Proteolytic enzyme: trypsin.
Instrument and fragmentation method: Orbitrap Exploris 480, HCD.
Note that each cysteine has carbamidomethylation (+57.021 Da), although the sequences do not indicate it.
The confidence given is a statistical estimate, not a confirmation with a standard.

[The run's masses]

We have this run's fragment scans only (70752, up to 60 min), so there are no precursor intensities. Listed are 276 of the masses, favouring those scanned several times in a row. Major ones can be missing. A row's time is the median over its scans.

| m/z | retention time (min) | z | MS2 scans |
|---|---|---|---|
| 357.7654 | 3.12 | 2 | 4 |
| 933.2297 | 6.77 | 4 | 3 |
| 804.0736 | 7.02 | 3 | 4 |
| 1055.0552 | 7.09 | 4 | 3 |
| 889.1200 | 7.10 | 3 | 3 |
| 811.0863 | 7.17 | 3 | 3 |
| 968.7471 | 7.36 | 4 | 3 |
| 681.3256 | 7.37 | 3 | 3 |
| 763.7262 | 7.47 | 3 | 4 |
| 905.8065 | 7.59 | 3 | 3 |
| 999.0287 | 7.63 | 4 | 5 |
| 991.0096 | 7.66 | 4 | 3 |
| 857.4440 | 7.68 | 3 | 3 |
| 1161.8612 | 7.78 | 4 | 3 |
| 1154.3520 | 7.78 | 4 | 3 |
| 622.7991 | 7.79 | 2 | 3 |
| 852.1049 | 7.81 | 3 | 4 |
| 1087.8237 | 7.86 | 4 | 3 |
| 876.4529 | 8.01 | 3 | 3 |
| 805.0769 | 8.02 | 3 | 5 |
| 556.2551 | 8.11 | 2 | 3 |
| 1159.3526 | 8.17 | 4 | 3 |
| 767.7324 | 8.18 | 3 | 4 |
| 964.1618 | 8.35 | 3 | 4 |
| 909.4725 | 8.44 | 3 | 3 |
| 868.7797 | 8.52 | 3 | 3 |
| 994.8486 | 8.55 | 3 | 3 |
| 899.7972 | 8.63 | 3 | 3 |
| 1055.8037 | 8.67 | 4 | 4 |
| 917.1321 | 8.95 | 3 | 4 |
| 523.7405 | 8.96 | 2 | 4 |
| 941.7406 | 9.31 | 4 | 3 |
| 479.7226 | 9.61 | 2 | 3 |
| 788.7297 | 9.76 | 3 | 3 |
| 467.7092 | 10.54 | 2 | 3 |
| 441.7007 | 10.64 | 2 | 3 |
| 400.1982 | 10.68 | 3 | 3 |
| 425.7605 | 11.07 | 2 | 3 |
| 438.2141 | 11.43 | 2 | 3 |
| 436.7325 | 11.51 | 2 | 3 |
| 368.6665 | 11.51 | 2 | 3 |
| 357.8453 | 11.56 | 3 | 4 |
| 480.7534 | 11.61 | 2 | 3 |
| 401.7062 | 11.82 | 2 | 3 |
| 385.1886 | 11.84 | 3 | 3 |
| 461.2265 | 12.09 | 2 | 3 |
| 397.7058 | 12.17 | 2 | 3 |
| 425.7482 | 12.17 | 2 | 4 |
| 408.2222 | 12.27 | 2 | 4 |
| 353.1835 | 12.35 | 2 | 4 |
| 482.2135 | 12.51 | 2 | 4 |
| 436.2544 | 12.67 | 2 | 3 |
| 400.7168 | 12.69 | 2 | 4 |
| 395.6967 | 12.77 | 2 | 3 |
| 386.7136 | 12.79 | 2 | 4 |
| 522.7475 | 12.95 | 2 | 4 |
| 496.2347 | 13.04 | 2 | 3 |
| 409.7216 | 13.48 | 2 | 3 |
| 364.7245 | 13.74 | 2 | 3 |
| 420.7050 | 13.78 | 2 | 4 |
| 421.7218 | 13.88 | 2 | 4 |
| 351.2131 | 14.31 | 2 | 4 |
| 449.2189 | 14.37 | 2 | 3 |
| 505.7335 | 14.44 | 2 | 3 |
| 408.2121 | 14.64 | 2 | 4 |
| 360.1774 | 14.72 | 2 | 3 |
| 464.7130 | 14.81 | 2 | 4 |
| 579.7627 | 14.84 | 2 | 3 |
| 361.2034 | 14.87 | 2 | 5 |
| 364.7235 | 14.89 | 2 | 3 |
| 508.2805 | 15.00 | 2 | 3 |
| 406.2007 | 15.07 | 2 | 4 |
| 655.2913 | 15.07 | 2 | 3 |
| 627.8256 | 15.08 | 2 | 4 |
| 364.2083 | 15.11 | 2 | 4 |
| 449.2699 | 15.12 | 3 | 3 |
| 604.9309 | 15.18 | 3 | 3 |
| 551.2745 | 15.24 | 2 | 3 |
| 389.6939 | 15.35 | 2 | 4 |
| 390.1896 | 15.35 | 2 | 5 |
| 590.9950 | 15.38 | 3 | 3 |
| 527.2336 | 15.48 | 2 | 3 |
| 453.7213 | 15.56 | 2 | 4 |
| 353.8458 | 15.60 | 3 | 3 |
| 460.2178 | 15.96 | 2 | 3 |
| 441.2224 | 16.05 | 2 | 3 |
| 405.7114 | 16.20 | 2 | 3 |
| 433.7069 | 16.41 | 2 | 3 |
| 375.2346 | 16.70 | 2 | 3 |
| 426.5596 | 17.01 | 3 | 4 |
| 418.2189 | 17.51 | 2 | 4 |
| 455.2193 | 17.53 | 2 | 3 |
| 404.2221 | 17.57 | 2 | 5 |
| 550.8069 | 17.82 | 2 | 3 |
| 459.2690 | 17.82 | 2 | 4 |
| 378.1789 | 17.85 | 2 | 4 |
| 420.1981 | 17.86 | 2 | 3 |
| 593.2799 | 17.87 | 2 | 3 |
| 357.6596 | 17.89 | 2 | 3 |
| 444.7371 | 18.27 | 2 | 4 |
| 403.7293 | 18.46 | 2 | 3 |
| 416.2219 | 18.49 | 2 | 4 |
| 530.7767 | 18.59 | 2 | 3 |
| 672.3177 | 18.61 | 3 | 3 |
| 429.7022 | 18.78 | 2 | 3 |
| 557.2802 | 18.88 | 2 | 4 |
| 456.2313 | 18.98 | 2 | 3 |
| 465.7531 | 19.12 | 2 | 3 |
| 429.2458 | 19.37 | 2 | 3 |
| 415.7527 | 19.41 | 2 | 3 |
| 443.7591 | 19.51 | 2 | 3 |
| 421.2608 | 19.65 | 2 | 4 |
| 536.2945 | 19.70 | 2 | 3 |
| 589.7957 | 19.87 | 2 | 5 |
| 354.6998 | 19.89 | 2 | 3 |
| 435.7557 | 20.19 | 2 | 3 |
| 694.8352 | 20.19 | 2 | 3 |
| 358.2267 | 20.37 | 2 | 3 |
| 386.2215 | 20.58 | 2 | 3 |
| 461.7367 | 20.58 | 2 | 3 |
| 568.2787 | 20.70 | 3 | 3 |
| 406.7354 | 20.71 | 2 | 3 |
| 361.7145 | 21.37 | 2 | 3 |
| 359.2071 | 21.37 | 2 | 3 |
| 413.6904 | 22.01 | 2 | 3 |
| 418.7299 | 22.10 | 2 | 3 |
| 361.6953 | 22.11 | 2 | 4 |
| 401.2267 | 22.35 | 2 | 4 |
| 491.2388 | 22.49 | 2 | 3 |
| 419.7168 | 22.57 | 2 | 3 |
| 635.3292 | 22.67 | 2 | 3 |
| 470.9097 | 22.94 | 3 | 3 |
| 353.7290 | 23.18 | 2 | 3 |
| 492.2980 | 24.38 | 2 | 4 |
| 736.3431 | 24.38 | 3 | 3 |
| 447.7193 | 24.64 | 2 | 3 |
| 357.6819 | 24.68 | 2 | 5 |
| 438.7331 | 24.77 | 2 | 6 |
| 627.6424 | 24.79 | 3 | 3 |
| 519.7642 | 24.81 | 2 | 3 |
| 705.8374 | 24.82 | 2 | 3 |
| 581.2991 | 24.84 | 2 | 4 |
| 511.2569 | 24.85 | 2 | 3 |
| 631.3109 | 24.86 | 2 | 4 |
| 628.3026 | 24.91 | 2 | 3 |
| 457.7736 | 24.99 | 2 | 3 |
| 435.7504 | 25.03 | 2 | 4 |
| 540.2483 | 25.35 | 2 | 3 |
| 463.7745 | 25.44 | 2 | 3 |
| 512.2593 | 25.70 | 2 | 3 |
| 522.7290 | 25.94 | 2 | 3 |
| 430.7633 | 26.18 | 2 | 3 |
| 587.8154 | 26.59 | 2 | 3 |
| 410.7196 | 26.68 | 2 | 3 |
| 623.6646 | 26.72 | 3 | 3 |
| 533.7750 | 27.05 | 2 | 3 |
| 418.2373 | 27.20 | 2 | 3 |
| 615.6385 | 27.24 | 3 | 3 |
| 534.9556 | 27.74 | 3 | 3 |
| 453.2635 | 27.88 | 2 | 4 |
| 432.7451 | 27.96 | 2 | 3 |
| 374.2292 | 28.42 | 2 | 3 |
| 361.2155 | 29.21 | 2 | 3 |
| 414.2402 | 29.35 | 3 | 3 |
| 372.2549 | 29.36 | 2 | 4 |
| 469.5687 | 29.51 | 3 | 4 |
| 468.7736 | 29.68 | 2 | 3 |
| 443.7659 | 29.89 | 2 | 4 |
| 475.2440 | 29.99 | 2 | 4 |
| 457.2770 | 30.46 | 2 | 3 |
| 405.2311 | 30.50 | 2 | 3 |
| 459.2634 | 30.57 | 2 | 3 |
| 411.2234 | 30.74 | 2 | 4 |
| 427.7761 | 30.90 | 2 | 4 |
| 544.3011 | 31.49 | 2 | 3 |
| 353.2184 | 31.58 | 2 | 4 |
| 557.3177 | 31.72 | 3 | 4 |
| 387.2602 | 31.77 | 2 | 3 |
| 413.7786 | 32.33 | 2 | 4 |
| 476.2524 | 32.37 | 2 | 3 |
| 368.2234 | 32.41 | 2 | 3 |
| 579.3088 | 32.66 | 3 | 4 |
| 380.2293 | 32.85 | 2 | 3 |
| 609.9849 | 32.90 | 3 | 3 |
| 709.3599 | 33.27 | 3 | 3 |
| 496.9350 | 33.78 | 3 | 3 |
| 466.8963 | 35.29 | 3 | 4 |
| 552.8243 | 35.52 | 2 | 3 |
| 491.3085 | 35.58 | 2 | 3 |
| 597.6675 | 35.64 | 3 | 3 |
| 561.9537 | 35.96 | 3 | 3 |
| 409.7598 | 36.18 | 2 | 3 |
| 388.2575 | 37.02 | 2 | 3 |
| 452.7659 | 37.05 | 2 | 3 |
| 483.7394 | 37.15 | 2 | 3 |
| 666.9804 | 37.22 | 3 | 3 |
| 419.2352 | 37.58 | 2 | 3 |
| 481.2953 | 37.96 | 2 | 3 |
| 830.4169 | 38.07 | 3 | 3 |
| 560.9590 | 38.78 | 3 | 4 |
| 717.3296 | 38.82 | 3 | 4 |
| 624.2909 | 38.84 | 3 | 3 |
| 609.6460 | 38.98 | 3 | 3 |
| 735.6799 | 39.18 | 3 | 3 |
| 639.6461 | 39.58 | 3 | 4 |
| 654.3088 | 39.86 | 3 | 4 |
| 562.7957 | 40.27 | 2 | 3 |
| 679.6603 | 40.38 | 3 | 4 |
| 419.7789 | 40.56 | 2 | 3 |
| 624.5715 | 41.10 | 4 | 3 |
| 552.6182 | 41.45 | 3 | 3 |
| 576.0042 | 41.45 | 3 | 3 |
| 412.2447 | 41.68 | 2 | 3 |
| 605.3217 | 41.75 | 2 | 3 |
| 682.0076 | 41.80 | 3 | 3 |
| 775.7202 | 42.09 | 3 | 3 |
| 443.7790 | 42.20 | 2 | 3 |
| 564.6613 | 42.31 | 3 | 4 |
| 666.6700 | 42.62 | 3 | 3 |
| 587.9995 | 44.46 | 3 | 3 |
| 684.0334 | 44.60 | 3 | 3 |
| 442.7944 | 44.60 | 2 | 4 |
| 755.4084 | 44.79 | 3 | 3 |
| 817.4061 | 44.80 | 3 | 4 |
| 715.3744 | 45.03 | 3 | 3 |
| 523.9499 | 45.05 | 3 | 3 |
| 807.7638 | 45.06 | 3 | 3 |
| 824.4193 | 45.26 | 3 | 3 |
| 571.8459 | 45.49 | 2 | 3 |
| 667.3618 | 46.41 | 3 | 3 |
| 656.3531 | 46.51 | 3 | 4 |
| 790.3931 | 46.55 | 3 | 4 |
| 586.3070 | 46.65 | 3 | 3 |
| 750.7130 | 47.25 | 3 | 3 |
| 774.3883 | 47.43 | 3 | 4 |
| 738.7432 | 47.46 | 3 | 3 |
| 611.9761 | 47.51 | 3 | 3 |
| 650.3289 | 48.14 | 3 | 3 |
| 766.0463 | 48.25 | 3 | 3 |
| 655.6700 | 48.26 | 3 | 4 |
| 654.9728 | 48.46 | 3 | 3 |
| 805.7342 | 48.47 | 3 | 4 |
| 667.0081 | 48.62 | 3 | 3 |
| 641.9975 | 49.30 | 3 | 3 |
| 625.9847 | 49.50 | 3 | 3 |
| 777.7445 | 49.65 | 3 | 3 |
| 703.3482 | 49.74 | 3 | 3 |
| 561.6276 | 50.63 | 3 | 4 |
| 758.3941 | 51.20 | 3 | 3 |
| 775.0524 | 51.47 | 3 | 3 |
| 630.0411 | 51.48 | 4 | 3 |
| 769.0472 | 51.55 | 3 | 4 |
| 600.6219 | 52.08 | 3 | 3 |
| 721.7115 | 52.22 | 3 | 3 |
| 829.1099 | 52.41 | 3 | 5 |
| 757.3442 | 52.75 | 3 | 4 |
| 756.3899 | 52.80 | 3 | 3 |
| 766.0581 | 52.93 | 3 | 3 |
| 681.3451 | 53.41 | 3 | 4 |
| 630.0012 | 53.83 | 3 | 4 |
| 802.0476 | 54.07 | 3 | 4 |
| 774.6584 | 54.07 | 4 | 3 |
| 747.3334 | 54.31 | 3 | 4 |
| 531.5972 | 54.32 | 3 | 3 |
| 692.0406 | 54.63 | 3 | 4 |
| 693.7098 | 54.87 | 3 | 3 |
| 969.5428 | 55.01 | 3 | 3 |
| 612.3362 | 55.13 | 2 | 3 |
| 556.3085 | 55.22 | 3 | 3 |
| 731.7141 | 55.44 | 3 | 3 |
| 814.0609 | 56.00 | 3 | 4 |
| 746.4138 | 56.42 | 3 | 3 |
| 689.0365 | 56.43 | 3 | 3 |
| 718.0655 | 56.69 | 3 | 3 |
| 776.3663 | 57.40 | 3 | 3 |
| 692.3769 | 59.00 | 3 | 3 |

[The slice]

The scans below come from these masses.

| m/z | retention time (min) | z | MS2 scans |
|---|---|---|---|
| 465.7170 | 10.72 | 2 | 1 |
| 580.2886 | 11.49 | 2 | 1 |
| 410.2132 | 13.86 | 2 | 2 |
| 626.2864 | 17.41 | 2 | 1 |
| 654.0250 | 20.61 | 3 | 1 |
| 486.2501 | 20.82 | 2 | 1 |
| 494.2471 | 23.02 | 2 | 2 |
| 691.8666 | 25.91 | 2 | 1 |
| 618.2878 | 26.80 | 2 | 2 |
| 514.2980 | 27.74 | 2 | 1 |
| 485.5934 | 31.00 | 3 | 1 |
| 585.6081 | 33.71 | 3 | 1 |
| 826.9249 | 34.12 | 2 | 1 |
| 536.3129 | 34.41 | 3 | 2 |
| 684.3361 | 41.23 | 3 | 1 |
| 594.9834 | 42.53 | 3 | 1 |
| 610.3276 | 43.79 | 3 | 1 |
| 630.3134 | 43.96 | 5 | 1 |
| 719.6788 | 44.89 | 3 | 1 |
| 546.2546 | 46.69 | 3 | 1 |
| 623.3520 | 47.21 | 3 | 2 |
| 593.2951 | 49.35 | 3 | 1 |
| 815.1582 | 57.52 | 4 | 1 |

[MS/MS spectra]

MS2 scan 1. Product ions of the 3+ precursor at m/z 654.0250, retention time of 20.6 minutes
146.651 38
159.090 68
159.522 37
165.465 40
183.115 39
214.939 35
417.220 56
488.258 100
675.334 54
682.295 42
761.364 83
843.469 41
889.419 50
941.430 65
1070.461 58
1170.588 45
Proposed peptides: none found

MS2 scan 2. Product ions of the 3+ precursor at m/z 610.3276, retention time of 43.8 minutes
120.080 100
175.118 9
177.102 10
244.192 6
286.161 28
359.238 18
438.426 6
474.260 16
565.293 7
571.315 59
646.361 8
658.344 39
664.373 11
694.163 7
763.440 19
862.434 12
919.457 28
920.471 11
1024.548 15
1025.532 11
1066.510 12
Proposed peptides:
- IGAVHSVVFGGFSPDALR: 0.99
Annotation:
120.080 100 imm. F
175.118 9 y1
177.102 10 ?
244.192 6 ?
286.161 28 y5(2+)
359.238 18 y3
438.426 6 ?
474.260 16 y4
565.293 7 ?
571.315 59 y5
646.361 8 b7-18
658.344 39 y6
664.373 11 b7
694.163 7 ?
763.440 19 b8
862.434 12 y8
919.457 28 y9
920.471 11 ?
1024.548 15 b11
1025.532 11 ?
1066.510 12 ?

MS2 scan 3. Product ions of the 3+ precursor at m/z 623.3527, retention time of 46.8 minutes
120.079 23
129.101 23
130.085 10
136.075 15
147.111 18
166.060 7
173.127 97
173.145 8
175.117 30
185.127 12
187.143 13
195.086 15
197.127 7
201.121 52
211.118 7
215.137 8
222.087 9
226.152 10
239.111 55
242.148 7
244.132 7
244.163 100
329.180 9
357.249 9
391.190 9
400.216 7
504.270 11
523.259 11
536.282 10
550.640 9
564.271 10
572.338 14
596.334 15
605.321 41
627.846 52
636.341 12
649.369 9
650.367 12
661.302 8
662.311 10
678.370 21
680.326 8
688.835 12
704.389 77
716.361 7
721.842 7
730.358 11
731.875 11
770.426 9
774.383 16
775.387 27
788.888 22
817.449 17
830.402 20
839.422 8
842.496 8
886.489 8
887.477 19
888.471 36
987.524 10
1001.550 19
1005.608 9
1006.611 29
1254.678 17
Proposed peptides:
- SLQALTPGLTHLLGYQR: 0.99
Annotation:
120.079 23 ?
129.101 23 ?
130.085 10 ?
136.075 15 imm. Y
147.111 18 ?
166.060 7 ?
173.127 97 a2
173.145 8 ?
175.117 30 y1
185.127 12 ?
187.143 13 ?
195.086 15 ?
197.127 7 ?
201.121 52 b2
211.118 7 ?
215.137 8 ?
222.087 9 ?
226.152 10 ?
239.111 55 ?
242.148 7 ?
244.132 7 ?
244.163 100 ?
329.180 9 b3
357.249 9 ?
391.190 9 ?
400.216 7 b4
504.270 11 ?
523.259 11 y4
536.282 10 ?
550.640 9 ?
564.271 10 ?
572.338 14 ?
596.334 15 b6-18
605.321 41 ?
627.846 52 y11(2+)
636.341 12 y5
649.369 9 ?
650.367 12 ?
661.302 8 ?
662.311 10 ?
678.370 21 y12(2+)
680.326 8 ?
688.835 12 ?
704.389 77 ?
716.361 7 ?
721.842 7 ?
730.358 11 ?
731.875 11 ?
770.426 9 y14(2+)
774.383 16 ?
775.387 27 ?
788.888 22 ?
817.449 17 ?
830.402 20 ?
839.422 8 ?
842.496 8 ?
886.489 8 y7
887.477 19 ?
888.471 36 ?
987.524 10 y8
1001.550 19 ?
1005.608 9 ?
1006.611 29 ?
1254.678 17 y11
Likely co-fragmented peptide: THGFFALIIPK (2+, m/z 622.36): y1 147.111, b2 239.111, y2 244.163, y3 357.249, b6 661.302, b7 774.383, y9 1005.608

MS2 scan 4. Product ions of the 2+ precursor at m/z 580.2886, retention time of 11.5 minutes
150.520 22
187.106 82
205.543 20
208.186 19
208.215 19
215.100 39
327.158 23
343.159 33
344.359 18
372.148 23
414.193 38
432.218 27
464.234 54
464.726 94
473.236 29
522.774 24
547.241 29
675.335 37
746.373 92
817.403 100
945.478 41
Proposed peptides:
- DVQAAKDDAAR: 0.99
Annotation:
150.520 22 ?
187.106 82 a2
205.543 20 ?
208.186 19 ?
208.215 19 ?
215.100 39 b2
327.158 23 ?
343.159 33 b3
344.359 18 ?
372.148 23 ?
414.193 38 b4
432.218 27 y4
464.234 54 y9-18(2+)
464.726 94 y9-17(2+)
473.236 29 y9(2+)
522.774 24 y10(2+)
547.241 29 y5
675.335 37 y6
746.373 92 y7
817.403 100 y8
945.478 41 y9

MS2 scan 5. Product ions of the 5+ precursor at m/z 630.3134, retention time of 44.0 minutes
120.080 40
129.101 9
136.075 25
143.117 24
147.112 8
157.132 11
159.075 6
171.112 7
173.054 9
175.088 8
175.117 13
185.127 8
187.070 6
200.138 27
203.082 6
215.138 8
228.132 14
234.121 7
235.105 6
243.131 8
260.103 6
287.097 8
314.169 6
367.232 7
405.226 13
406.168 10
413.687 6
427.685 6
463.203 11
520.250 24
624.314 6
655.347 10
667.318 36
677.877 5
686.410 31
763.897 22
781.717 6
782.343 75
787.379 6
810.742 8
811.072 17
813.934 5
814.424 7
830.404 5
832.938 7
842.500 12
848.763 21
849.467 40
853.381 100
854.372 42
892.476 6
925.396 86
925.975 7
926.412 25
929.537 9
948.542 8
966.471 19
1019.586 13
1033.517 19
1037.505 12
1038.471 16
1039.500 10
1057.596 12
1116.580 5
Proposed peptides:
- GDNFGLNAQYHFGTVGDALRPYVSGGVAHK: 0.90
Annotation:
120.080 40 imm. F
129.101 9 y1-18
136.075 25 imm. Y
143.117 24 ?
147.112 8 y1
157.132 11 ?
159.075 6 ?
171.112 7 ?
173.054 9 b2
175.088 8 ?
175.117 13 ?
185.127 8 ?
187.070 6 ?
200.138 27 ?
203.082 6 ?
215.138 8 ?
228.132 14 ?
234.121 7 ?
235.105 6 ?
243.131 8 ?
260.103 6 ?
287.097 8 b3
314.169 6 ?
367.232 7 ?
405.226 13 ?
406.168 10 ?
413.687 6 ?
427.685 6 ?
463.203 11 ?
520.250 24 ?
624.314 6 ?
655.347 10 y7
667.318 36 ?
677.877 5 y13(2+)
686.410 31 ?
763.897 22 y15(2+)
781.717 6 ?
782.343 75 ?
787.379 6 ?
810.742 8 y23(3+)
811.072 17 y23(3+) iso1
813.934 5 ?
814.424 7 ?
830.404 5 ?
832.938 7 ?
842.500 12 ?
848.763 21 y24(3+)
849.467 40 ?
853.381 100 ?
854.372 42 ?
892.476 6 y18(2+)
925.396 86 ?
925.975 7 ?
926.412 25 ?
929.537 9 ?
948.542 8 ?
966.471 19 ?
1019.586 13 ?
1033.517 19 ?
1037.505 12 ?
1038.471 16 ?
1039.500 10 ?
1057.596 12 ?
1116.580 5 ?

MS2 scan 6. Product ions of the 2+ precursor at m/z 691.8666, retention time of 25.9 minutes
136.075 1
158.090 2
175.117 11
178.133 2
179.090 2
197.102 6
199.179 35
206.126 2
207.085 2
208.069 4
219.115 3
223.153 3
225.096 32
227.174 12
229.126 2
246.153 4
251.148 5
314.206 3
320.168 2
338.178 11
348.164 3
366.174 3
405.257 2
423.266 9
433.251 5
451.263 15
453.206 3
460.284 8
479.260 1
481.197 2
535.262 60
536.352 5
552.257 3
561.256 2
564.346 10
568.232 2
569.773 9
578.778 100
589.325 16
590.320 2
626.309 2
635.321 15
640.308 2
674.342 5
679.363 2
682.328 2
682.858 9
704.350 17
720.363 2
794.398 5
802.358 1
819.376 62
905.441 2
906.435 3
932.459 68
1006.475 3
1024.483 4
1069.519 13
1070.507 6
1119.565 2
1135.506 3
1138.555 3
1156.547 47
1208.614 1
Proposed peptides: unknown

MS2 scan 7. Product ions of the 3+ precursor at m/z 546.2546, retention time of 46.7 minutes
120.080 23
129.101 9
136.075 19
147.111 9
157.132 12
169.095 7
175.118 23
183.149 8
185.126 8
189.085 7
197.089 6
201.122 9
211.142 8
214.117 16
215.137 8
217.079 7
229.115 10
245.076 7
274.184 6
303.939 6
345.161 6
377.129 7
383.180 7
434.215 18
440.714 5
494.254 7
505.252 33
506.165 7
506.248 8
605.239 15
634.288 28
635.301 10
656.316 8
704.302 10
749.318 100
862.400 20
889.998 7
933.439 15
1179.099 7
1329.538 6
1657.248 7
Proposed peptides:
- VNMMEVAIDEACVR: 0.99
Annotation:
120.080 23 ?
129.101 9 ?
136.075 19 ?
147.111 9 ?
157.132 12 AI-28 internal
169.095 7 ?
175.118 23 y1
183.149 8 ?
185.126 8 AI internal
189.085 7 ?
197.089 6 b2-17
201.122 9 EV-28 internal
211.142 8 ?
214.117 16 b2
215.137 8 ?
217.079 7 DE-28 internal
229.115 10 EV internal
245.076 7 DE internal
274.184 6 y2
303.939 6 ?
345.161 6 b3
377.129 7 NMM internal
383.180 7 ?
434.215 18 y3
440.714 5 ?
494.254 7 ?
505.252 33 y4
506.165 7 ?
506.248 8 ?
605.239 15 b5
634.288 28 y5
635.301 10 ?
656.316 8 ?
704.302 10 b6
749.318 100 y6
862.400 20 y7
889.998 7 ?
933.439 15 y8
1179.099 7 ?
1329.538 6 ?
1657.248 7 ?

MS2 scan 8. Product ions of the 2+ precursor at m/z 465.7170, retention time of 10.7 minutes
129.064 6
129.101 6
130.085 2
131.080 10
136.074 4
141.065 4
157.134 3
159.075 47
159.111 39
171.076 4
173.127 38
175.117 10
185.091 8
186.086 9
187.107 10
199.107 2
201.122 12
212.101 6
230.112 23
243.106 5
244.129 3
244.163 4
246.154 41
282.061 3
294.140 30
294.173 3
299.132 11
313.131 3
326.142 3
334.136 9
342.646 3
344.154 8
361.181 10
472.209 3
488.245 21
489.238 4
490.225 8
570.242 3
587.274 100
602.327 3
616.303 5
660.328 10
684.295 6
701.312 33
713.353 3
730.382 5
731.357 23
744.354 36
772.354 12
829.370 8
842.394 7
Proposed peptides:
- TGANPEDAR: 0.99
Annotation:
129.064 6 GA internal
129.101 6 ?
130.085 2 ?
131.080 10 a2
136.074 4 ?
141.065 4 b2-18
157.134 3 ?
159.075 47 b2
159.111 39 ?
171.076 4 ?
173.127 38 ?
175.117 10 y1
185.091 8 ?
186.086 9 AN internal
187.107 10 ?
199.107 2 ?
201.122 12 ?
212.101 6 b3-18
230.112 23 b3
243.106 5 GAN internal
244.129 3 ?
244.163 4 ?
246.154 41 y2
282.061 3 ?
294.140 30 y5(2+)
294.173 3 ?
299.132 11 ?
313.131 3 ?
326.142 3 b4-18
334.136 9 ?
342.646 3 y6-17(2+)
344.154 8 b4
361.181 10 y3
472.209 3 y4-18
488.245 21 ?
489.238 4 ?
490.225 8 y4
570.242 3 b6
587.274 100 y5
602.327 3 ?
616.303 5 ?
660.328 10 ?
684.295 6 y6-17
701.312 33 y6
713.353 3 ?
730.382 5 ?
731.357 23 ?
744.354 36 ?
772.354 12 y7
829.370 8 y8
842.394 7 ?

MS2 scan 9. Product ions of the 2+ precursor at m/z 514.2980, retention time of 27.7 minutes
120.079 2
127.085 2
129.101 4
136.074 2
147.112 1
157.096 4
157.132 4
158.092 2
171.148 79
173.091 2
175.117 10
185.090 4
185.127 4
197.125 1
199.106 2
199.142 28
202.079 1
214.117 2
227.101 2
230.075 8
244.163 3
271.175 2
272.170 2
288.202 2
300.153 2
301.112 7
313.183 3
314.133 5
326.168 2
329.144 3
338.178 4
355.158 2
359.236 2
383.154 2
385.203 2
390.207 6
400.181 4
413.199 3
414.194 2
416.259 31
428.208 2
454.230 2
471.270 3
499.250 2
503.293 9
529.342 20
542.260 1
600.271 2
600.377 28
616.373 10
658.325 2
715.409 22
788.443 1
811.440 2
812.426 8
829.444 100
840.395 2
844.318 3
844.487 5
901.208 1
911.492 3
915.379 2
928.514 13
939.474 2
Proposed peptides:
- VVNDAIGALR: 0.99
Annotation:
120.079 2 ?
127.085 2 ?
129.101 4 ?
136.074 2 ?
147.112 1 ?
157.096 4 ?
157.132 4 AI-28 internal
158.092 2 y1-17
171.148 79 a2
173.091 2 ?
175.117 10 y1
185.090 4 ?
185.127 4 AI internal
197.125 1 ?
199.106 2 ?
199.142 28 b2
202.079 1 ND-28 internal
214.117 2 VN internal
227.101 2 ?
230.075 8 ND internal
244.163 3 ?
271.175 2 y2-17
272.170 2 ?
288.202 2 y2
300.153 2 DAI internal
301.112 7 NDA internal
313.183 3 b3
314.133 5 ?
326.168 2 ?
329.144 3 VND internal
338.178 4 ?
355.158 2 ?
359.236 2 y3
383.154 2 ?
385.203 2 ?
390.207 6 ?
400.181 4 VNDA internal
413.199 3 ?
414.194 2 NDAI internal
416.259 31 y4
428.208 2 b4
454.230 2 ?
471.270 3 ?
499.250 2 b5
503.293 9 ?
529.342 20 y5
542.260 1 ?
600.271 2 ?
600.377 28 y6
616.373 10 ?
658.325 2 ?
715.409 22 y7
788.443 1 ?
811.440 2 y8-18
812.426 8 y8-17
829.444 100 y8
840.395 2 ?
844.318 3 ?
844.487 5 ?
901.208 1 ?
911.492 3 y9-17
915.379 2 ?
928.514 13 y9
939.474 2 ?

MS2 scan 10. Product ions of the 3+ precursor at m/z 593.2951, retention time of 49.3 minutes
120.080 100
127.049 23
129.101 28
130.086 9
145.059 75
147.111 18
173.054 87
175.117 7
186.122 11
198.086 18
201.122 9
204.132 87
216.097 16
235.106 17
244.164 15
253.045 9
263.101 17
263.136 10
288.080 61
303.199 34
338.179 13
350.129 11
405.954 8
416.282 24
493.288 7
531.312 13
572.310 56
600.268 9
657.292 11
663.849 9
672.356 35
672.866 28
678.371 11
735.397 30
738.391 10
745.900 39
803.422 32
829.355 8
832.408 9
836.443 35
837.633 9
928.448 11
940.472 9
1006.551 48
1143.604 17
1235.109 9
Proposed peptides:
- DGDFSLHGLTGFDLVGK: 0.99
Annotation:
120.080 100 imm. F
127.049 23 ?
129.101 28 y1-18
130.086 9 y1-17
145.059 75 a2
147.111 18 y1
173.054 87 b2
175.117 7 ?
186.122 11 y2-18
198.086 18 ?
201.122 9 SL internal
204.132 87 y2
216.097 16 ?
235.106 17 FS internal
244.164 15 ?
253.045 9 ?
263.101 17 DF internal
263.136 10 ?
288.080 61 b3
303.199 34 y3
338.179 13 SLH internal
350.129 11 DFS internal
405.954 8 ?
416.282 24 y4
493.288 7 ?
531.312 13 y5
572.310 56 y11(2+)
600.268 9 ?
657.292 11 ?
663.849 9 y13-17(2+)
672.356 35 y13(2+)
672.866 28 ?
678.371 11 y6
735.397 30 y7
738.391 10 ?
745.900 39 y14(2+)
803.422 32 ?
829.355 8 ?
832.408 9 ?
836.443 35 y8
837.633 9 ?
928.448 11 ?
940.472 9 ?
1006.551 48 y10
1143.604 17 y11
1235.109 9 ?

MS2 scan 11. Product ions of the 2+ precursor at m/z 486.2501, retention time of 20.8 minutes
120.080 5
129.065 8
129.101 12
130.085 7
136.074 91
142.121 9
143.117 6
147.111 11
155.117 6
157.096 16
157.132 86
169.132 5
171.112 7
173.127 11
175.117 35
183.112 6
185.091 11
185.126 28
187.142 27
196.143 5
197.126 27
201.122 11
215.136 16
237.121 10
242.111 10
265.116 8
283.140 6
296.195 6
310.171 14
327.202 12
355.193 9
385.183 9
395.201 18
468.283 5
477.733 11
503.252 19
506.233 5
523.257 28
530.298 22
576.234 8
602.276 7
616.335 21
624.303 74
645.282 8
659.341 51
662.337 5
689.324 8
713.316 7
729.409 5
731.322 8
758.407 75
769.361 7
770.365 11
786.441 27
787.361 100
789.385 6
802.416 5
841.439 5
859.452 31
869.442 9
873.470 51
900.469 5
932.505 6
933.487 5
Proposed peptides:
- ALYTQGYR: 0.99
Annotation:
120.080 5 ?
129.065 8 ?
129.101 12 ?
130.085 7 ?
136.074 91 imm. Y
142.121 9 ?
143.117 6 ?
147.111 11 ?
155.117 6 ?
157.096 16 ?
157.132 86 a2
169.132 5 ?
171.112 7 ?
173.127 11 ?
175.117 35 y1
183.112 6 ?
185.091 11 ?
185.126 28 b2
187.142 27 ?
196.143 5 ?
197.126 27 ?
201.122 11 ?
215.136 16 ?
237.121 10 YT-28 internal
242.111 10 ?
265.116 8 YT internal
283.140 6 ?
296.195 6 ?
310.171 14 ?
327.202 12 ?
355.193 9 ?
385.183 9 y6-18(2+)
395.201 18 y3
468.283 5 ?
477.733 11 precursor-17(2+)
503.252 19 ?
506.233 5 y4-17
523.257 28 y4
530.298 22 ?
576.234 8 ?
602.276 7 ?
616.335 21 ?
624.303 74 y5
645.282 8 ?
659.341 51 ?
662.337 5 ?
689.324 8 ?
713.316 7 ?
729.409 5 ?
731.322 8 ?
758.407 75 ?
769.361 7 y6-18
770.365 11 ?
786.441 27 ?
787.361 100 y6
789.385 6 ?
802.416 5 ?
841.439 5 ?
859.452 31 ?
869.442 9 ?
873.470 51 ?
900.469 5 ?
932.505 6 ?
933.487 5 ?

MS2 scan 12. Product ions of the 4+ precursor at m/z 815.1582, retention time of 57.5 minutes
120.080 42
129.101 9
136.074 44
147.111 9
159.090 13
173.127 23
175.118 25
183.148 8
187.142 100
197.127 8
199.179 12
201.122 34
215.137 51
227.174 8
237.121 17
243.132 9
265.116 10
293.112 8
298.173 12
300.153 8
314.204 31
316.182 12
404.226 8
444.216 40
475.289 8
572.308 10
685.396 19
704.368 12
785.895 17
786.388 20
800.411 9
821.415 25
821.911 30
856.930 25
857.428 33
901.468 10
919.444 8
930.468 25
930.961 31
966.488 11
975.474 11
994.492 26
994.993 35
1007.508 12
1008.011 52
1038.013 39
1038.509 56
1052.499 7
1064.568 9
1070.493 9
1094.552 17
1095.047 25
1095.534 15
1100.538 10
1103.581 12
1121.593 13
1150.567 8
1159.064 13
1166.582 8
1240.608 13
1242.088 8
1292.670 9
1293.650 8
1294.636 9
Proposed peptides:
- TITYGELYELSGAFAAYLQQHTDLKPGDR: 0.99
Annotation:
120.080 42 imm. F
129.101 9 ?
136.074 44 imm. Y
147.111 9 ?
159.090 13 ?
173.127 23 LS-28 internal
175.118 25 y1
183.148 8 ?
187.142 100 a2
197.127 8 b2-18
199.179 12 ?
201.122 34 LS internal
215.137 51 b2
227.174 8 ?
237.121 17 TY-28 internal
243.132 9 EL internal
265.116 10 TY internal
293.112 8 YE internal
298.173 12 b3-18
300.153 8 GEL internal
314.204 31 ?
316.182 12 b3
404.226 8 ?
444.216 40 y4
475.289 8 ?
572.308 10 y5
685.396 19 y6
704.368 12 y12(2+)
785.895 17 y13(2+)
786.388 20 ?
800.411 9 y7
821.415 25 y14(2+)
821.911 30 y14(2+) iso1
856.930 25 y15(2+)
857.428 33 y15(2+) iso1
901.468 10 y8
919.444 8 ?
930.468 25 y16(2+)
930.961 31 ?
966.488 11 ?
975.474 11 ?
994.492 26 y18(2+)
994.993 35 y18(2+) iso1
1007.508 12 ?
1008.011 52 ?
1038.013 39 y19(2+)
1038.509 56 y9
1052.499 7 b9-18
1064.568 9 ?
1070.493 9 b9
1094.552 17 y20(2+)
1095.047 25 y20(2+) iso1
1095.534 15 ?
1100.538 10 ?
1103.581 12 ?
1121.593 13 ?
1150.567 8 y21-17(2+)
1159.064 13 y21(2+)
1166.582 8 y10
1240.608 13 y22(2+)
1242.088 8 ?
1292.670 9 ?
1293.650 8 ?
1294.636 9 y11

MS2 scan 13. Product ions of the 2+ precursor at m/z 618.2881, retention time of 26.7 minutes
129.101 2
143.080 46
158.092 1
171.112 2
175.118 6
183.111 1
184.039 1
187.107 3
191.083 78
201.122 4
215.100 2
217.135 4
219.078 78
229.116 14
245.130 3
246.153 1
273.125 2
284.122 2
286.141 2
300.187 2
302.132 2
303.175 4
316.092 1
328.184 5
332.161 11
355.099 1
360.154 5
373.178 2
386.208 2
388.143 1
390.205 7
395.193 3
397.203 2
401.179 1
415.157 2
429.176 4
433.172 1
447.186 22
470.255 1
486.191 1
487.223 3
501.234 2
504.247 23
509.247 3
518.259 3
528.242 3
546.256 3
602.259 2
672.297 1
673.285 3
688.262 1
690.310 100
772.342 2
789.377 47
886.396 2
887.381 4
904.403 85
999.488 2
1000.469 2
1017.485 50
Proposed peptides:
- SMLDVADNSGAR: 0.99
Annotation:
129.101 2 ?
143.080 46 ?
158.092 1 y1-17
171.112 2 VA internal
175.118 6 y1
183.111 1 ?
184.039 1 ?
187.107 3 DV-28 internal
191.083 78 a2
201.122 4 LD-28 internal
215.100 2 DV internal
217.135 4 ML-28 internal
219.078 78 b2
229.116 14 LD internal
245.130 3 ML internal
246.153 1 y2
273.125 2 ?
284.122 2 ?
286.141 2 ?
300.187 2 ?
302.132 2 ?
303.175 4 y3
316.092 1 ?
328.184 5 LDV internal
332.161 11 b3
355.099 1 ?
360.154 5 MLD internal
373.178 2 y4-17
386.208 2 ?
388.143 1 ADNS internal
390.205 7 y4
395.193 3 y8(2+)
397.203 2 ?
401.179 1 ?
415.157 2 ?
429.176 4 b4-18
433.172 1 ?
447.186 22 b4
470.255 1 ?
486.191 1 ?
487.223 3 y5-17
501.234 2 ?
504.247 23 y5
509.247 3 y10(2+)
518.259 3 a5
528.242 3 b5-18
546.256 3 b5
602.259 2 ?
672.297 1 y7-18
673.285 3 y7-17
688.262 1 ?
690.310 100 y7
772.342 2 ?
789.377 47 y8
886.396 2 y9-18
887.381 4 y9-17
904.403 85 y9
999.488 2 ?
1000.469 2 ?
1017.485 50 y10

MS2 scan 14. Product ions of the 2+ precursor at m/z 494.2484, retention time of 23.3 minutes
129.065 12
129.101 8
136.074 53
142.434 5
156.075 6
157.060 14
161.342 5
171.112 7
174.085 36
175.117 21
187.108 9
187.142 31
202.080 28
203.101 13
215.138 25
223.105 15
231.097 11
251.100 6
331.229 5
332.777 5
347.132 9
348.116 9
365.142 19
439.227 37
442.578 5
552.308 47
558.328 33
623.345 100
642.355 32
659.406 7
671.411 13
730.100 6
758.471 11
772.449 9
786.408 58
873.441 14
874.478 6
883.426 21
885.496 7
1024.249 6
Proposed peptides:
- NSYAITYR: 0.99
Annotation:
129.065 12 ?
129.101 8 ?
136.074 53 imm. Y
142.434 5 ?
156.075 6 ?
157.060 14 ?
161.342 5 ?
171.112 7 ?
174.085 36 a2
175.117 21 y1
187.108 9 ?
187.142 31 IT-28 internal
202.080 28 b2
203.101 13 ?
215.138 25 IT internal
223.105 15 SY-28 internal
231.097 11 ?
251.100 6 SY internal
331.229 5 ?
332.777 5 ?
347.132 9 b3-18
348.116 9 b3-17
365.142 19 b3
439.227 37 y3
442.578 5 ?
552.308 47 y4
558.328 33 ?
623.345 100 y5
642.355 32 ?
659.406 7 ?
671.411 13 ?
730.100 6 ?
758.471 11 ?
772.449 9 ?
786.408 58 y6
873.441 14 y7
874.478 6 ?
883.426 21 ?
885.496 7 ?
1024.249 6 ?

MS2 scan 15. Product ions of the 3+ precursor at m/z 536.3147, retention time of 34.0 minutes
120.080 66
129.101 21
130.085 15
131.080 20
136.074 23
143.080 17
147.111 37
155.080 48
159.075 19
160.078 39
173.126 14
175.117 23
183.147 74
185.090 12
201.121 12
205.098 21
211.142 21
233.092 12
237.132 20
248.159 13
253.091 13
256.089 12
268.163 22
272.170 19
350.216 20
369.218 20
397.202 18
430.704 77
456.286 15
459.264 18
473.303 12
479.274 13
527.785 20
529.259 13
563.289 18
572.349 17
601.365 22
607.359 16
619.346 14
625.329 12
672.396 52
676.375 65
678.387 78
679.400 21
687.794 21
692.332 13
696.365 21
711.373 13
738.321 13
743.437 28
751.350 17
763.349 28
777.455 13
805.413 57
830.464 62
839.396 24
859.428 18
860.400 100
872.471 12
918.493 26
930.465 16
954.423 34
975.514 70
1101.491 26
Proposed peptides:
- VHIVTGAVSAAQNIVK: 0.99
Annotation:
120.080 66 ?
129.101 21 y1-18
130.085 15 y1-17
131.080 20 ?
136.074 23 ?
143.080 17 ?
147.111 37 y1
155.080 48 ?
159.075 19 ?
160.078 39 ?
173.126 14 ?
175.117 23 ?
183.147 74 ?
185.090 12 ?
201.121 12 ?
205.098 21 ?
211.142 21 ?
233.092 12 ?
237.132 20 b2
248.159 13 ?
253.091 13 ?
256.089 12 ?
268.163 22 ?
272.170 19 ?
350.216 20 b3
369.218 20 ?
397.202 18 ?
430.704 77 ?
456.286 15 ?
459.264 18 b10-18(2+)
473.303 12 y4
479.274 13 ?
527.785 20 ?
529.259 13 ?
563.289 18 ?
572.349 17 ?
601.365 22 y5
607.359 16 b6
619.346 14 ?
625.329 12 ?
672.396 52 y6
676.375 65 ?
678.387 78 b7
679.400 21 ?
687.794 21 ?
692.332 13 ?
696.365 21 ?
711.373 13 ?
738.321 13 ?
743.437 28 y7
751.350 17 ?
763.349 28 ?
777.455 13 b8
805.413 57 ?
830.464 62 y8
839.396 24 ?
859.428 18 ?
860.400 100 ?
872.471 12 ?
918.493 26 ?
930.465 16 ?
954.423 34 ?
975.514 70 ?
1101.491 26 ?
Likely co-fragmented peptide: MTGSEFDFEEMKR (3+, m/z 536.24): y1 175.117, b2 233.092, y4 563.289, y5 692.332, y6 839.396, y7 954.423, y8 1101.491

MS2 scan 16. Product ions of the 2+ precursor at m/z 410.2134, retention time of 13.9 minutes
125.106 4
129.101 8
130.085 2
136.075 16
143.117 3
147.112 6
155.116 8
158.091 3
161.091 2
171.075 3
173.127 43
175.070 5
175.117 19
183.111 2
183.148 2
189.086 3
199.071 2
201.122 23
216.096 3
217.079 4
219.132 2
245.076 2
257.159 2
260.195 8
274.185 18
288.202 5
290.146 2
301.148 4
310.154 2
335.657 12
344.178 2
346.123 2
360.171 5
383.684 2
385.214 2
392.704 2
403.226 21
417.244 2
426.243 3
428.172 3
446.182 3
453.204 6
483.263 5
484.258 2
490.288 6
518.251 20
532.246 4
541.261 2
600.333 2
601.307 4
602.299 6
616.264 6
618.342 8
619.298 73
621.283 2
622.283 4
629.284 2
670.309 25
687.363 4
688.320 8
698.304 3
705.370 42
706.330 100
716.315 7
Proposed peptides:
- LSTDEVR: 0.99
Annotation:
125.106 4 ?
129.101 8 ?
130.085 2 ?
136.075 16 ?
143.117 3 ?
147.112 6 ?
155.116 8 ?
158.091 3 y1-17
161.091 2 ST-28 internal
171.075 3 ST-18 internal
173.127 43 a2
175.070 5 ?
175.117 19 y1
183.111 2 b2-18
183.148 2 ?
189.086 3 ST internal
199.071 2 TD-18 internal
201.122 23 b2
216.096 3 ?
217.079 4 TD internal
219.132 2 ?
245.076 2 DE internal
257.159 2 y2-17
260.195 8 ?
274.185 18 y2
288.202 5 ?
290.146 2 ?
301.148 4 y5-18(2+)
310.154 2 y5(2+)
335.657 12 ?
344.178 2 ?
346.123 2 TDE internal
360.171 5 ?
383.684 2 ?
385.214 2 y3-18
392.704 2 ?
403.226 21 y3
417.244 2 ?
426.243 3 ?
428.172 3 ?
446.182 3 ?
453.204 6 ?
483.263 5 ?
484.258 2 ?
490.288 6 ?
518.251 20 y4
532.246 4 ?
541.261 2 ?
600.333 2 ?
601.307 4 ?
602.299 6 ?
616.264 6 ?
618.342 8 ?
619.298 73 y5
621.283 2 ?
622.283 4 ?
629.284 2 ?
670.309 25 ?
687.363 4 ?
688.320 8 y6-18
698.304 3 ?
705.370 42 ?
706.330 100 y6
716.315 7 ?

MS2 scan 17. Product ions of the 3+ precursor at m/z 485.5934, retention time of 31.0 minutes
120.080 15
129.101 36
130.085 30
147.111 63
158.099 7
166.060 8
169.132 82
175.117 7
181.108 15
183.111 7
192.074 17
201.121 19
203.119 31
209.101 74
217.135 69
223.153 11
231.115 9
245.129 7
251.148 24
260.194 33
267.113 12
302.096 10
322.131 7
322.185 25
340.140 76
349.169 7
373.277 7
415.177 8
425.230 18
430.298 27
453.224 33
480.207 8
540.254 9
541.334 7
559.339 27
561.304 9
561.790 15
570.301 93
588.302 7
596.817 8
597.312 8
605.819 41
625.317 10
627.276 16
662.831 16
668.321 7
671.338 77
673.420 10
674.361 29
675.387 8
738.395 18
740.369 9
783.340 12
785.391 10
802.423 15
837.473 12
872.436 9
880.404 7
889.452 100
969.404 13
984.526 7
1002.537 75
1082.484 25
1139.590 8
Proposed peptides:
- IMAHLSQDEGLLK: 0.99
Annotation:
120.080 15 ?
129.101 36 y1-18
130.085 30 y1-17
147.111 63 y1
158.099 7 ?
166.060 8 ?
169.132 82 ?
175.117 7 ?
181.108 15 AH-28 internal
183.111 7 LS-18 internal
192.074 17 ?
201.121 19 LS internal
203.119 31 ?
209.101 74 AH internal
217.135 69 a2
223.153 11 HL-28 internal
231.115 9 ?
245.129 7 b2
251.148 24 HL internal
260.194 33 y2
267.113 12 ?
302.096 10 DEG internal
322.131 7 ?
322.185 25 AHL internal
340.140 76 MAH internal
349.169 7 ?
373.277 7 y3
415.177 8 DEGL internal
425.230 18 a4
430.298 27 y4
453.224 33 b4
480.207 8 ?
540.254 9 ?
541.334 7 y5-18
559.339 27 y5
561.304 9 ?
561.790 15 y10-17(2+)
570.301 93 y10(2+)
588.302 7 ?
596.817 8 y11-18(2+)
597.312 8 ?
605.819 41 y11(2+)
625.317 10 ?
627.276 16 ?
662.831 16 y12-17(2+)
668.321 7 ?
671.338 77 y12(2+)
673.420 10 ?
674.361 29 y6
675.387 8 ?
738.395 18 ?
740.369 9 ?
783.340 12 ?
785.391 10 y7-17
802.423 15 y7
837.473 12 ?
872.436 9 ?
880.404 7 ?
889.452 100 y8
969.404 13 ?
984.526 7 y9-18
1002.537 75 y9
1082.484 25 b10
1139.590 8 y10

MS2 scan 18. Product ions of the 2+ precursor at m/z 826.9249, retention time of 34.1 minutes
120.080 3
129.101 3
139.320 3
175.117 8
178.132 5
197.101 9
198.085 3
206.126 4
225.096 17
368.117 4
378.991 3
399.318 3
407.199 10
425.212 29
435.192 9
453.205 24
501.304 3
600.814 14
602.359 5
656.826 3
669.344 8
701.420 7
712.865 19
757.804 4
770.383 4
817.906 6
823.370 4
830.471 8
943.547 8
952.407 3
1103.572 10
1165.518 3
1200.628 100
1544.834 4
Proposed peptides:
- LDSHPCLEVTAAALR: 0.99
Annotation:
120.080 3 ?
129.101 3 ?
139.320 3 ?
175.117 8 y1
178.132 5 ?
197.101 9 SH-28 internal
198.085 3 ?
206.126 4 ?
225.096 17 SH internal
368.117 4 ?
378.991 3 ?
399.318 3 ?
407.199 10 ?
425.212 29 a4
435.192 9 b4-18
453.205 24 b4
501.304 3 y5
600.814 14 y11(2+)
602.359 5 y6
656.826 3 ?
669.344 8 y12(2+)
701.420 7 y7
712.865 19 y13(2+)
757.804 4 ?
770.383 4 y14(2+)
817.906 6 precursor-18(2+)
823.370 4 b7
830.471 8 y8
943.547 8 y9
952.407 3 b8
1103.572 10 y10
1165.518 3 ?
1200.628 100 y11
1544.834 4 ?

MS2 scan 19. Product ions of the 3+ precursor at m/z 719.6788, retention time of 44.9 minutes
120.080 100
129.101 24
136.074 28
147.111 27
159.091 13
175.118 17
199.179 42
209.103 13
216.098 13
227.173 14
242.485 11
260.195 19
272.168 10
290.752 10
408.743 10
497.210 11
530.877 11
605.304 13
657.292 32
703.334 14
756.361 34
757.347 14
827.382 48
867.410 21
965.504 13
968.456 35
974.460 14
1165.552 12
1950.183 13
Proposed peptides:
- AHYDGIVAFSQTDFTEDLK: 0.99
Annotation:
120.080 100 imm. F
129.101 24 y1-18
136.074 28 imm. Y
147.111 27 y1
159.091 13 ?
175.118 17 ?
199.179 42 ?
209.103 13 b2
216.098 13 SQ internal
227.173 14 ?
242.485 11 ?
260.195 19 y2
272.168 10 ?
290.752 10 ?
408.743 10 ?
497.210 11 ?
530.877 11 ?
605.304 13 y5
657.292 32 b6
703.334 14 b13(2+)
756.361 34 b7
757.347 14 ?
827.382 48 b15(2+)
867.410 21 y7
965.504 13 ?
968.456 35 y8
974.460 14 b9
1165.552 12 y10-18
1950.183 13 ?

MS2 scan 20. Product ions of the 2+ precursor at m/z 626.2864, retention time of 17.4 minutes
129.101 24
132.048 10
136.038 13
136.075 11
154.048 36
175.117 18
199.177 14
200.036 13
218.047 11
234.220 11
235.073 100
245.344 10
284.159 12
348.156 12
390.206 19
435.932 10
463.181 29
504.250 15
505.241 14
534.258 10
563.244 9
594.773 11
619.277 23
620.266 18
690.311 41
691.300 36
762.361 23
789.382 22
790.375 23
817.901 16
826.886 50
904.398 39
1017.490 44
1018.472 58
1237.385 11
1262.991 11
Compared with scan 13, the neutral mass is about 16.00 Da heavier. The peaks in common include that scan's y1, y4, y5, y7, y8, y9 and y10. Moved by the same mass: that scan's b2 to 235.073, b3 to 348.156, b4 to 463.181.
Proposed peptides:
- SM[Oxidation]LDVADNSGAR: 0.99
Annotation:
129.101 24 ?
132.048 10 ?
136.038 13 ?
136.075 11 ?
154.048 36 ?
175.117 18 y1
199.177 14 ?
200.036 13 ?
218.047 11 ?
234.220 11 ?
235.073 100 b2
245.344 10 ?
284.159 12 b3-64
348.156 12 b3
390.206 19 y4
435.932 10 ?
463.181 29 b4
504.250 15 y5
505.241 14 ?
534.258 10 ?
563.244 9 ?
594.773 11 ?
619.277 23 y6
620.266 18 ?
690.311 41 y7
691.300 36 ?
762.361 23 ?
789.382 22 y8
790.375 23 ?
817.901 16 ?
826.886 50 ?
904.398 39 y9
1017.490 44 y10
1018.472 58 ?
1237.385 11 ?
1262.991 11 ?

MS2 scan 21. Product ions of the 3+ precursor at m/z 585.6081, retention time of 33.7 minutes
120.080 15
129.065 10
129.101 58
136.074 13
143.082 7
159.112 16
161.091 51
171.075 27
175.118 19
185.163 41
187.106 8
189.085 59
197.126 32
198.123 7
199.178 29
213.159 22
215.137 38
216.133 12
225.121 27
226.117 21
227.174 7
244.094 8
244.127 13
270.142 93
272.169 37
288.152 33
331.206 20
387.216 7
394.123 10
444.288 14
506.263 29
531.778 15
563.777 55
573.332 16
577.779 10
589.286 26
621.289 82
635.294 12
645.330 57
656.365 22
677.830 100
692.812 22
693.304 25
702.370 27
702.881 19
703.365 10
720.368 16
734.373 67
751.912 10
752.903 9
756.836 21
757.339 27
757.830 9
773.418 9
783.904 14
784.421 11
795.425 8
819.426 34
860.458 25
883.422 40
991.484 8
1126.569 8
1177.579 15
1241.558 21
Proposed peptides:
- ELGADDYMSKPFEPR: 0.99
Annotation:
120.080 15 imm. F
129.065 10 ?
129.101 58 ?
136.074 13 imm. Y
143.082 7 ?
159.112 16 ?
161.091 51 ?
171.075 27 ?
175.118 19 y1
185.163 41 ?
187.106 8 ?
189.085 59 ?
197.126 32 ?
198.123 7 ?
199.178 29 ?
213.159 22 ?
215.137 38 a2
216.133 12 ?
225.121 27 b2-18
226.117 21 ?
227.174 7 ?
244.094 8 ?
244.127 13 ?
270.142 93 ?
272.169 37 y2
288.152 33 ?
331.206 20 ?
387.216 7 y6(2+)
394.123 10 ?
444.288 14 ?
506.263 29 ?
531.778 15 ?
563.777 55 ?
573.332 16 ?
577.779 10 y9(2+)
589.286 26 ?
621.289 82 ?
635.294 12 y10(2+)
645.330 57 y5
656.365 22 ?
677.830 100 ?
692.812 22 y11(2+)
693.304 25 ?
702.370 27 ?
702.881 19 ?
703.365 10 ?
720.368 16 ?
734.373 67 ?
751.912 10 ?
752.903 9 ?
756.836 21 y13(2+)
757.339 27 y13(2+) iso1
757.830 9 ?
773.418 9 y6
783.904 14 ?
784.421 11 ?
795.425 8 ?
819.426 34 ?
860.458 25 y7
883.422 40 ?
991.484 8 y8
1126.569 8 ?
1177.579 15 ?
1241.558 21 ?

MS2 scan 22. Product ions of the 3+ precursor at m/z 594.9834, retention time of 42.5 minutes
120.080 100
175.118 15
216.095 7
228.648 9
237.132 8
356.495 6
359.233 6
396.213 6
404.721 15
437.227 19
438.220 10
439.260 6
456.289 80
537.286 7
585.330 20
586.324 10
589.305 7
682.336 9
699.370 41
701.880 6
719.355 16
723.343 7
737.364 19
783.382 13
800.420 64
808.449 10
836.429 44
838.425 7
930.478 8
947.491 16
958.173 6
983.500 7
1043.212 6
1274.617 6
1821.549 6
Proposed peptides:
- LWHVSNVFTNEPALR: 0.99
Annotation:
120.080 100 imm. F
175.118 15 y1
216.095 7 TN internal
228.648 9 y4(2+)
237.132 8 HV internal
356.495 6 ?
359.233 6 y3
396.213 6 ?
404.721 15 ?
437.227 19 b3
438.220 10 ?
439.260 6 y4-17
456.289 80 y4
537.286 7 ?
585.330 20 y5
586.324 10 ?
589.305 7 precursor-17(3+)
682.336 9 y6-17
699.370 41 y6
701.880 6 ?
719.355 16 b6-18
723.343 7 ?
737.364 19 b6
783.382 13 y7-17
800.420 64 y7
808.449 10 ?
836.429 44 b7
838.425 7 ?
930.478 8 ?
947.491 16 y8
958.173 6 ?
983.500 7 b8
1043.212 6 ?
1274.617 6 ?
1821.549 6 ?

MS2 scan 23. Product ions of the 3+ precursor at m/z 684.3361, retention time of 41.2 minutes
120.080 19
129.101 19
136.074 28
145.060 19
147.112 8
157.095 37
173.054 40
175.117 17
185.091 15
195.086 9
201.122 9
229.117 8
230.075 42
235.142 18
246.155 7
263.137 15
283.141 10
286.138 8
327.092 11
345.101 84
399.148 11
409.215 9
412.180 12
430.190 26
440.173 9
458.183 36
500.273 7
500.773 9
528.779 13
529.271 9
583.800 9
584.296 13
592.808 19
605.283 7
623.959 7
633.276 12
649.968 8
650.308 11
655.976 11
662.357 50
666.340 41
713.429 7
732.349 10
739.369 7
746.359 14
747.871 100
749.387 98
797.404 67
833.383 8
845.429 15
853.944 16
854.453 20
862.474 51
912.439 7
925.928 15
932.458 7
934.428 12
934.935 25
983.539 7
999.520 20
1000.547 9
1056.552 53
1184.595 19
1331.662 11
Proposed peptides:
- DGGDLVYFQGHISPGVYAR: 0.99
Annotation:
120.080 19 imm. F
129.101 19 GV-28 internal
136.074 28 imm. Y
145.060 19 a2
147.112 8 ?
157.095 37 GV internal
173.054 40 b2
175.117 17 y1
185.091 15 SP internal
195.086 9 GH internal
201.122 9 IS internal
229.117 8 DL internal
230.075 42 b3
235.142 18 VY-28 internal
246.155 7 y2
263.137 15 VY internal
283.141 10 ?
286.138 8 GDL internal
327.092 11 b4-18
345.101 84 b4
399.148 11 ?
409.215 9 y3
412.180 12 ?
430.190 26 a5
440.173 9 b5-18
458.183 36 b5
500.273 7 y9(2+)
500.773 9 y9(2+) iso1
528.779 13 y10(2+)
529.271 9 ?
583.800 9 y11-18(2+)
584.296 13 y11-17(2+)
592.808 19 y11(2+)
605.283 7 ?
623.959 7 ?
633.276 12 ?
649.968 8 ?
650.308 11 ?
655.976 11 ?
662.357 50 y6
666.340 41 y12(2+)
713.429 7 ?
732.349 10 ?
739.369 7 ?
746.359 14 ?
747.871 100 y13(2+)
749.387 98 y7
797.404 67 y14(2+)
833.383 8 ?
845.429 15 y15-17(2+)
853.944 16 y15(2+)
854.453 20 y15(2+) iso1
862.474 51 y8
912.439 7 ?
925.928 15 ?
932.458 7 ?
934.428 12 ?
934.935 25 ?
983.539 7 ?
999.520 20 y9
1000.547 9 ?
1056.552 53 y10
1184.595 19 y11
1331.662 11 y12

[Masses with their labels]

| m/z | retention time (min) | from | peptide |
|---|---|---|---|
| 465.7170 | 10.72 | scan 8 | TGANPEDAR |
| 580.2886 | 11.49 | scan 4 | DVQAAKDDAAR |
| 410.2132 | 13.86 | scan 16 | LSTDEVR |
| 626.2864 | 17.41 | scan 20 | SM[Oxidation]LDVADNSGAR |
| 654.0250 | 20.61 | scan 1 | no label |
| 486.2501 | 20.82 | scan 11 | ALYTQGYR |
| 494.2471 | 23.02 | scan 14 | NSYAITYR |
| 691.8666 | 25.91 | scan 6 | no label |
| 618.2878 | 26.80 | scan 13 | SMLDVADNSGAR |
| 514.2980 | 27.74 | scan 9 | VVNDAIGALR |
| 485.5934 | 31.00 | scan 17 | IMAHLSQDEGLLK |
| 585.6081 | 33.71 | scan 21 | ELGADDYMSKPFEPR |
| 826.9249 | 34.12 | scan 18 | LDSHPCLEVTAAALR |
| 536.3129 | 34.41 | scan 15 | VHIVTGAVSAAQNIVK |
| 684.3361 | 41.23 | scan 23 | DGGDLVYFQGHISPGVYAR |
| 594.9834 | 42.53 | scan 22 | LWHVSNVFTNEPALR |
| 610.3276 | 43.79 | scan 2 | IGAVHSVVFGGFSPDALR |
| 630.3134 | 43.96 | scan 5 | GDNFGLNAQYHFGTVGDALRPYVSGGVAHK |
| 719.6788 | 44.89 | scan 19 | AHYDGIVAFSQTDFTEDLK |
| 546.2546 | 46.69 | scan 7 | VNMMEVAIDEACVR |
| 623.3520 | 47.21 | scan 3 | SLQALTPGLTHLLGYQR |
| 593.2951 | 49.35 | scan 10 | DGDFSLHGLTGFDLVGK |
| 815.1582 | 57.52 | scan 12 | TITYGELYELSGAFAAYLQQHTDLKPGDR |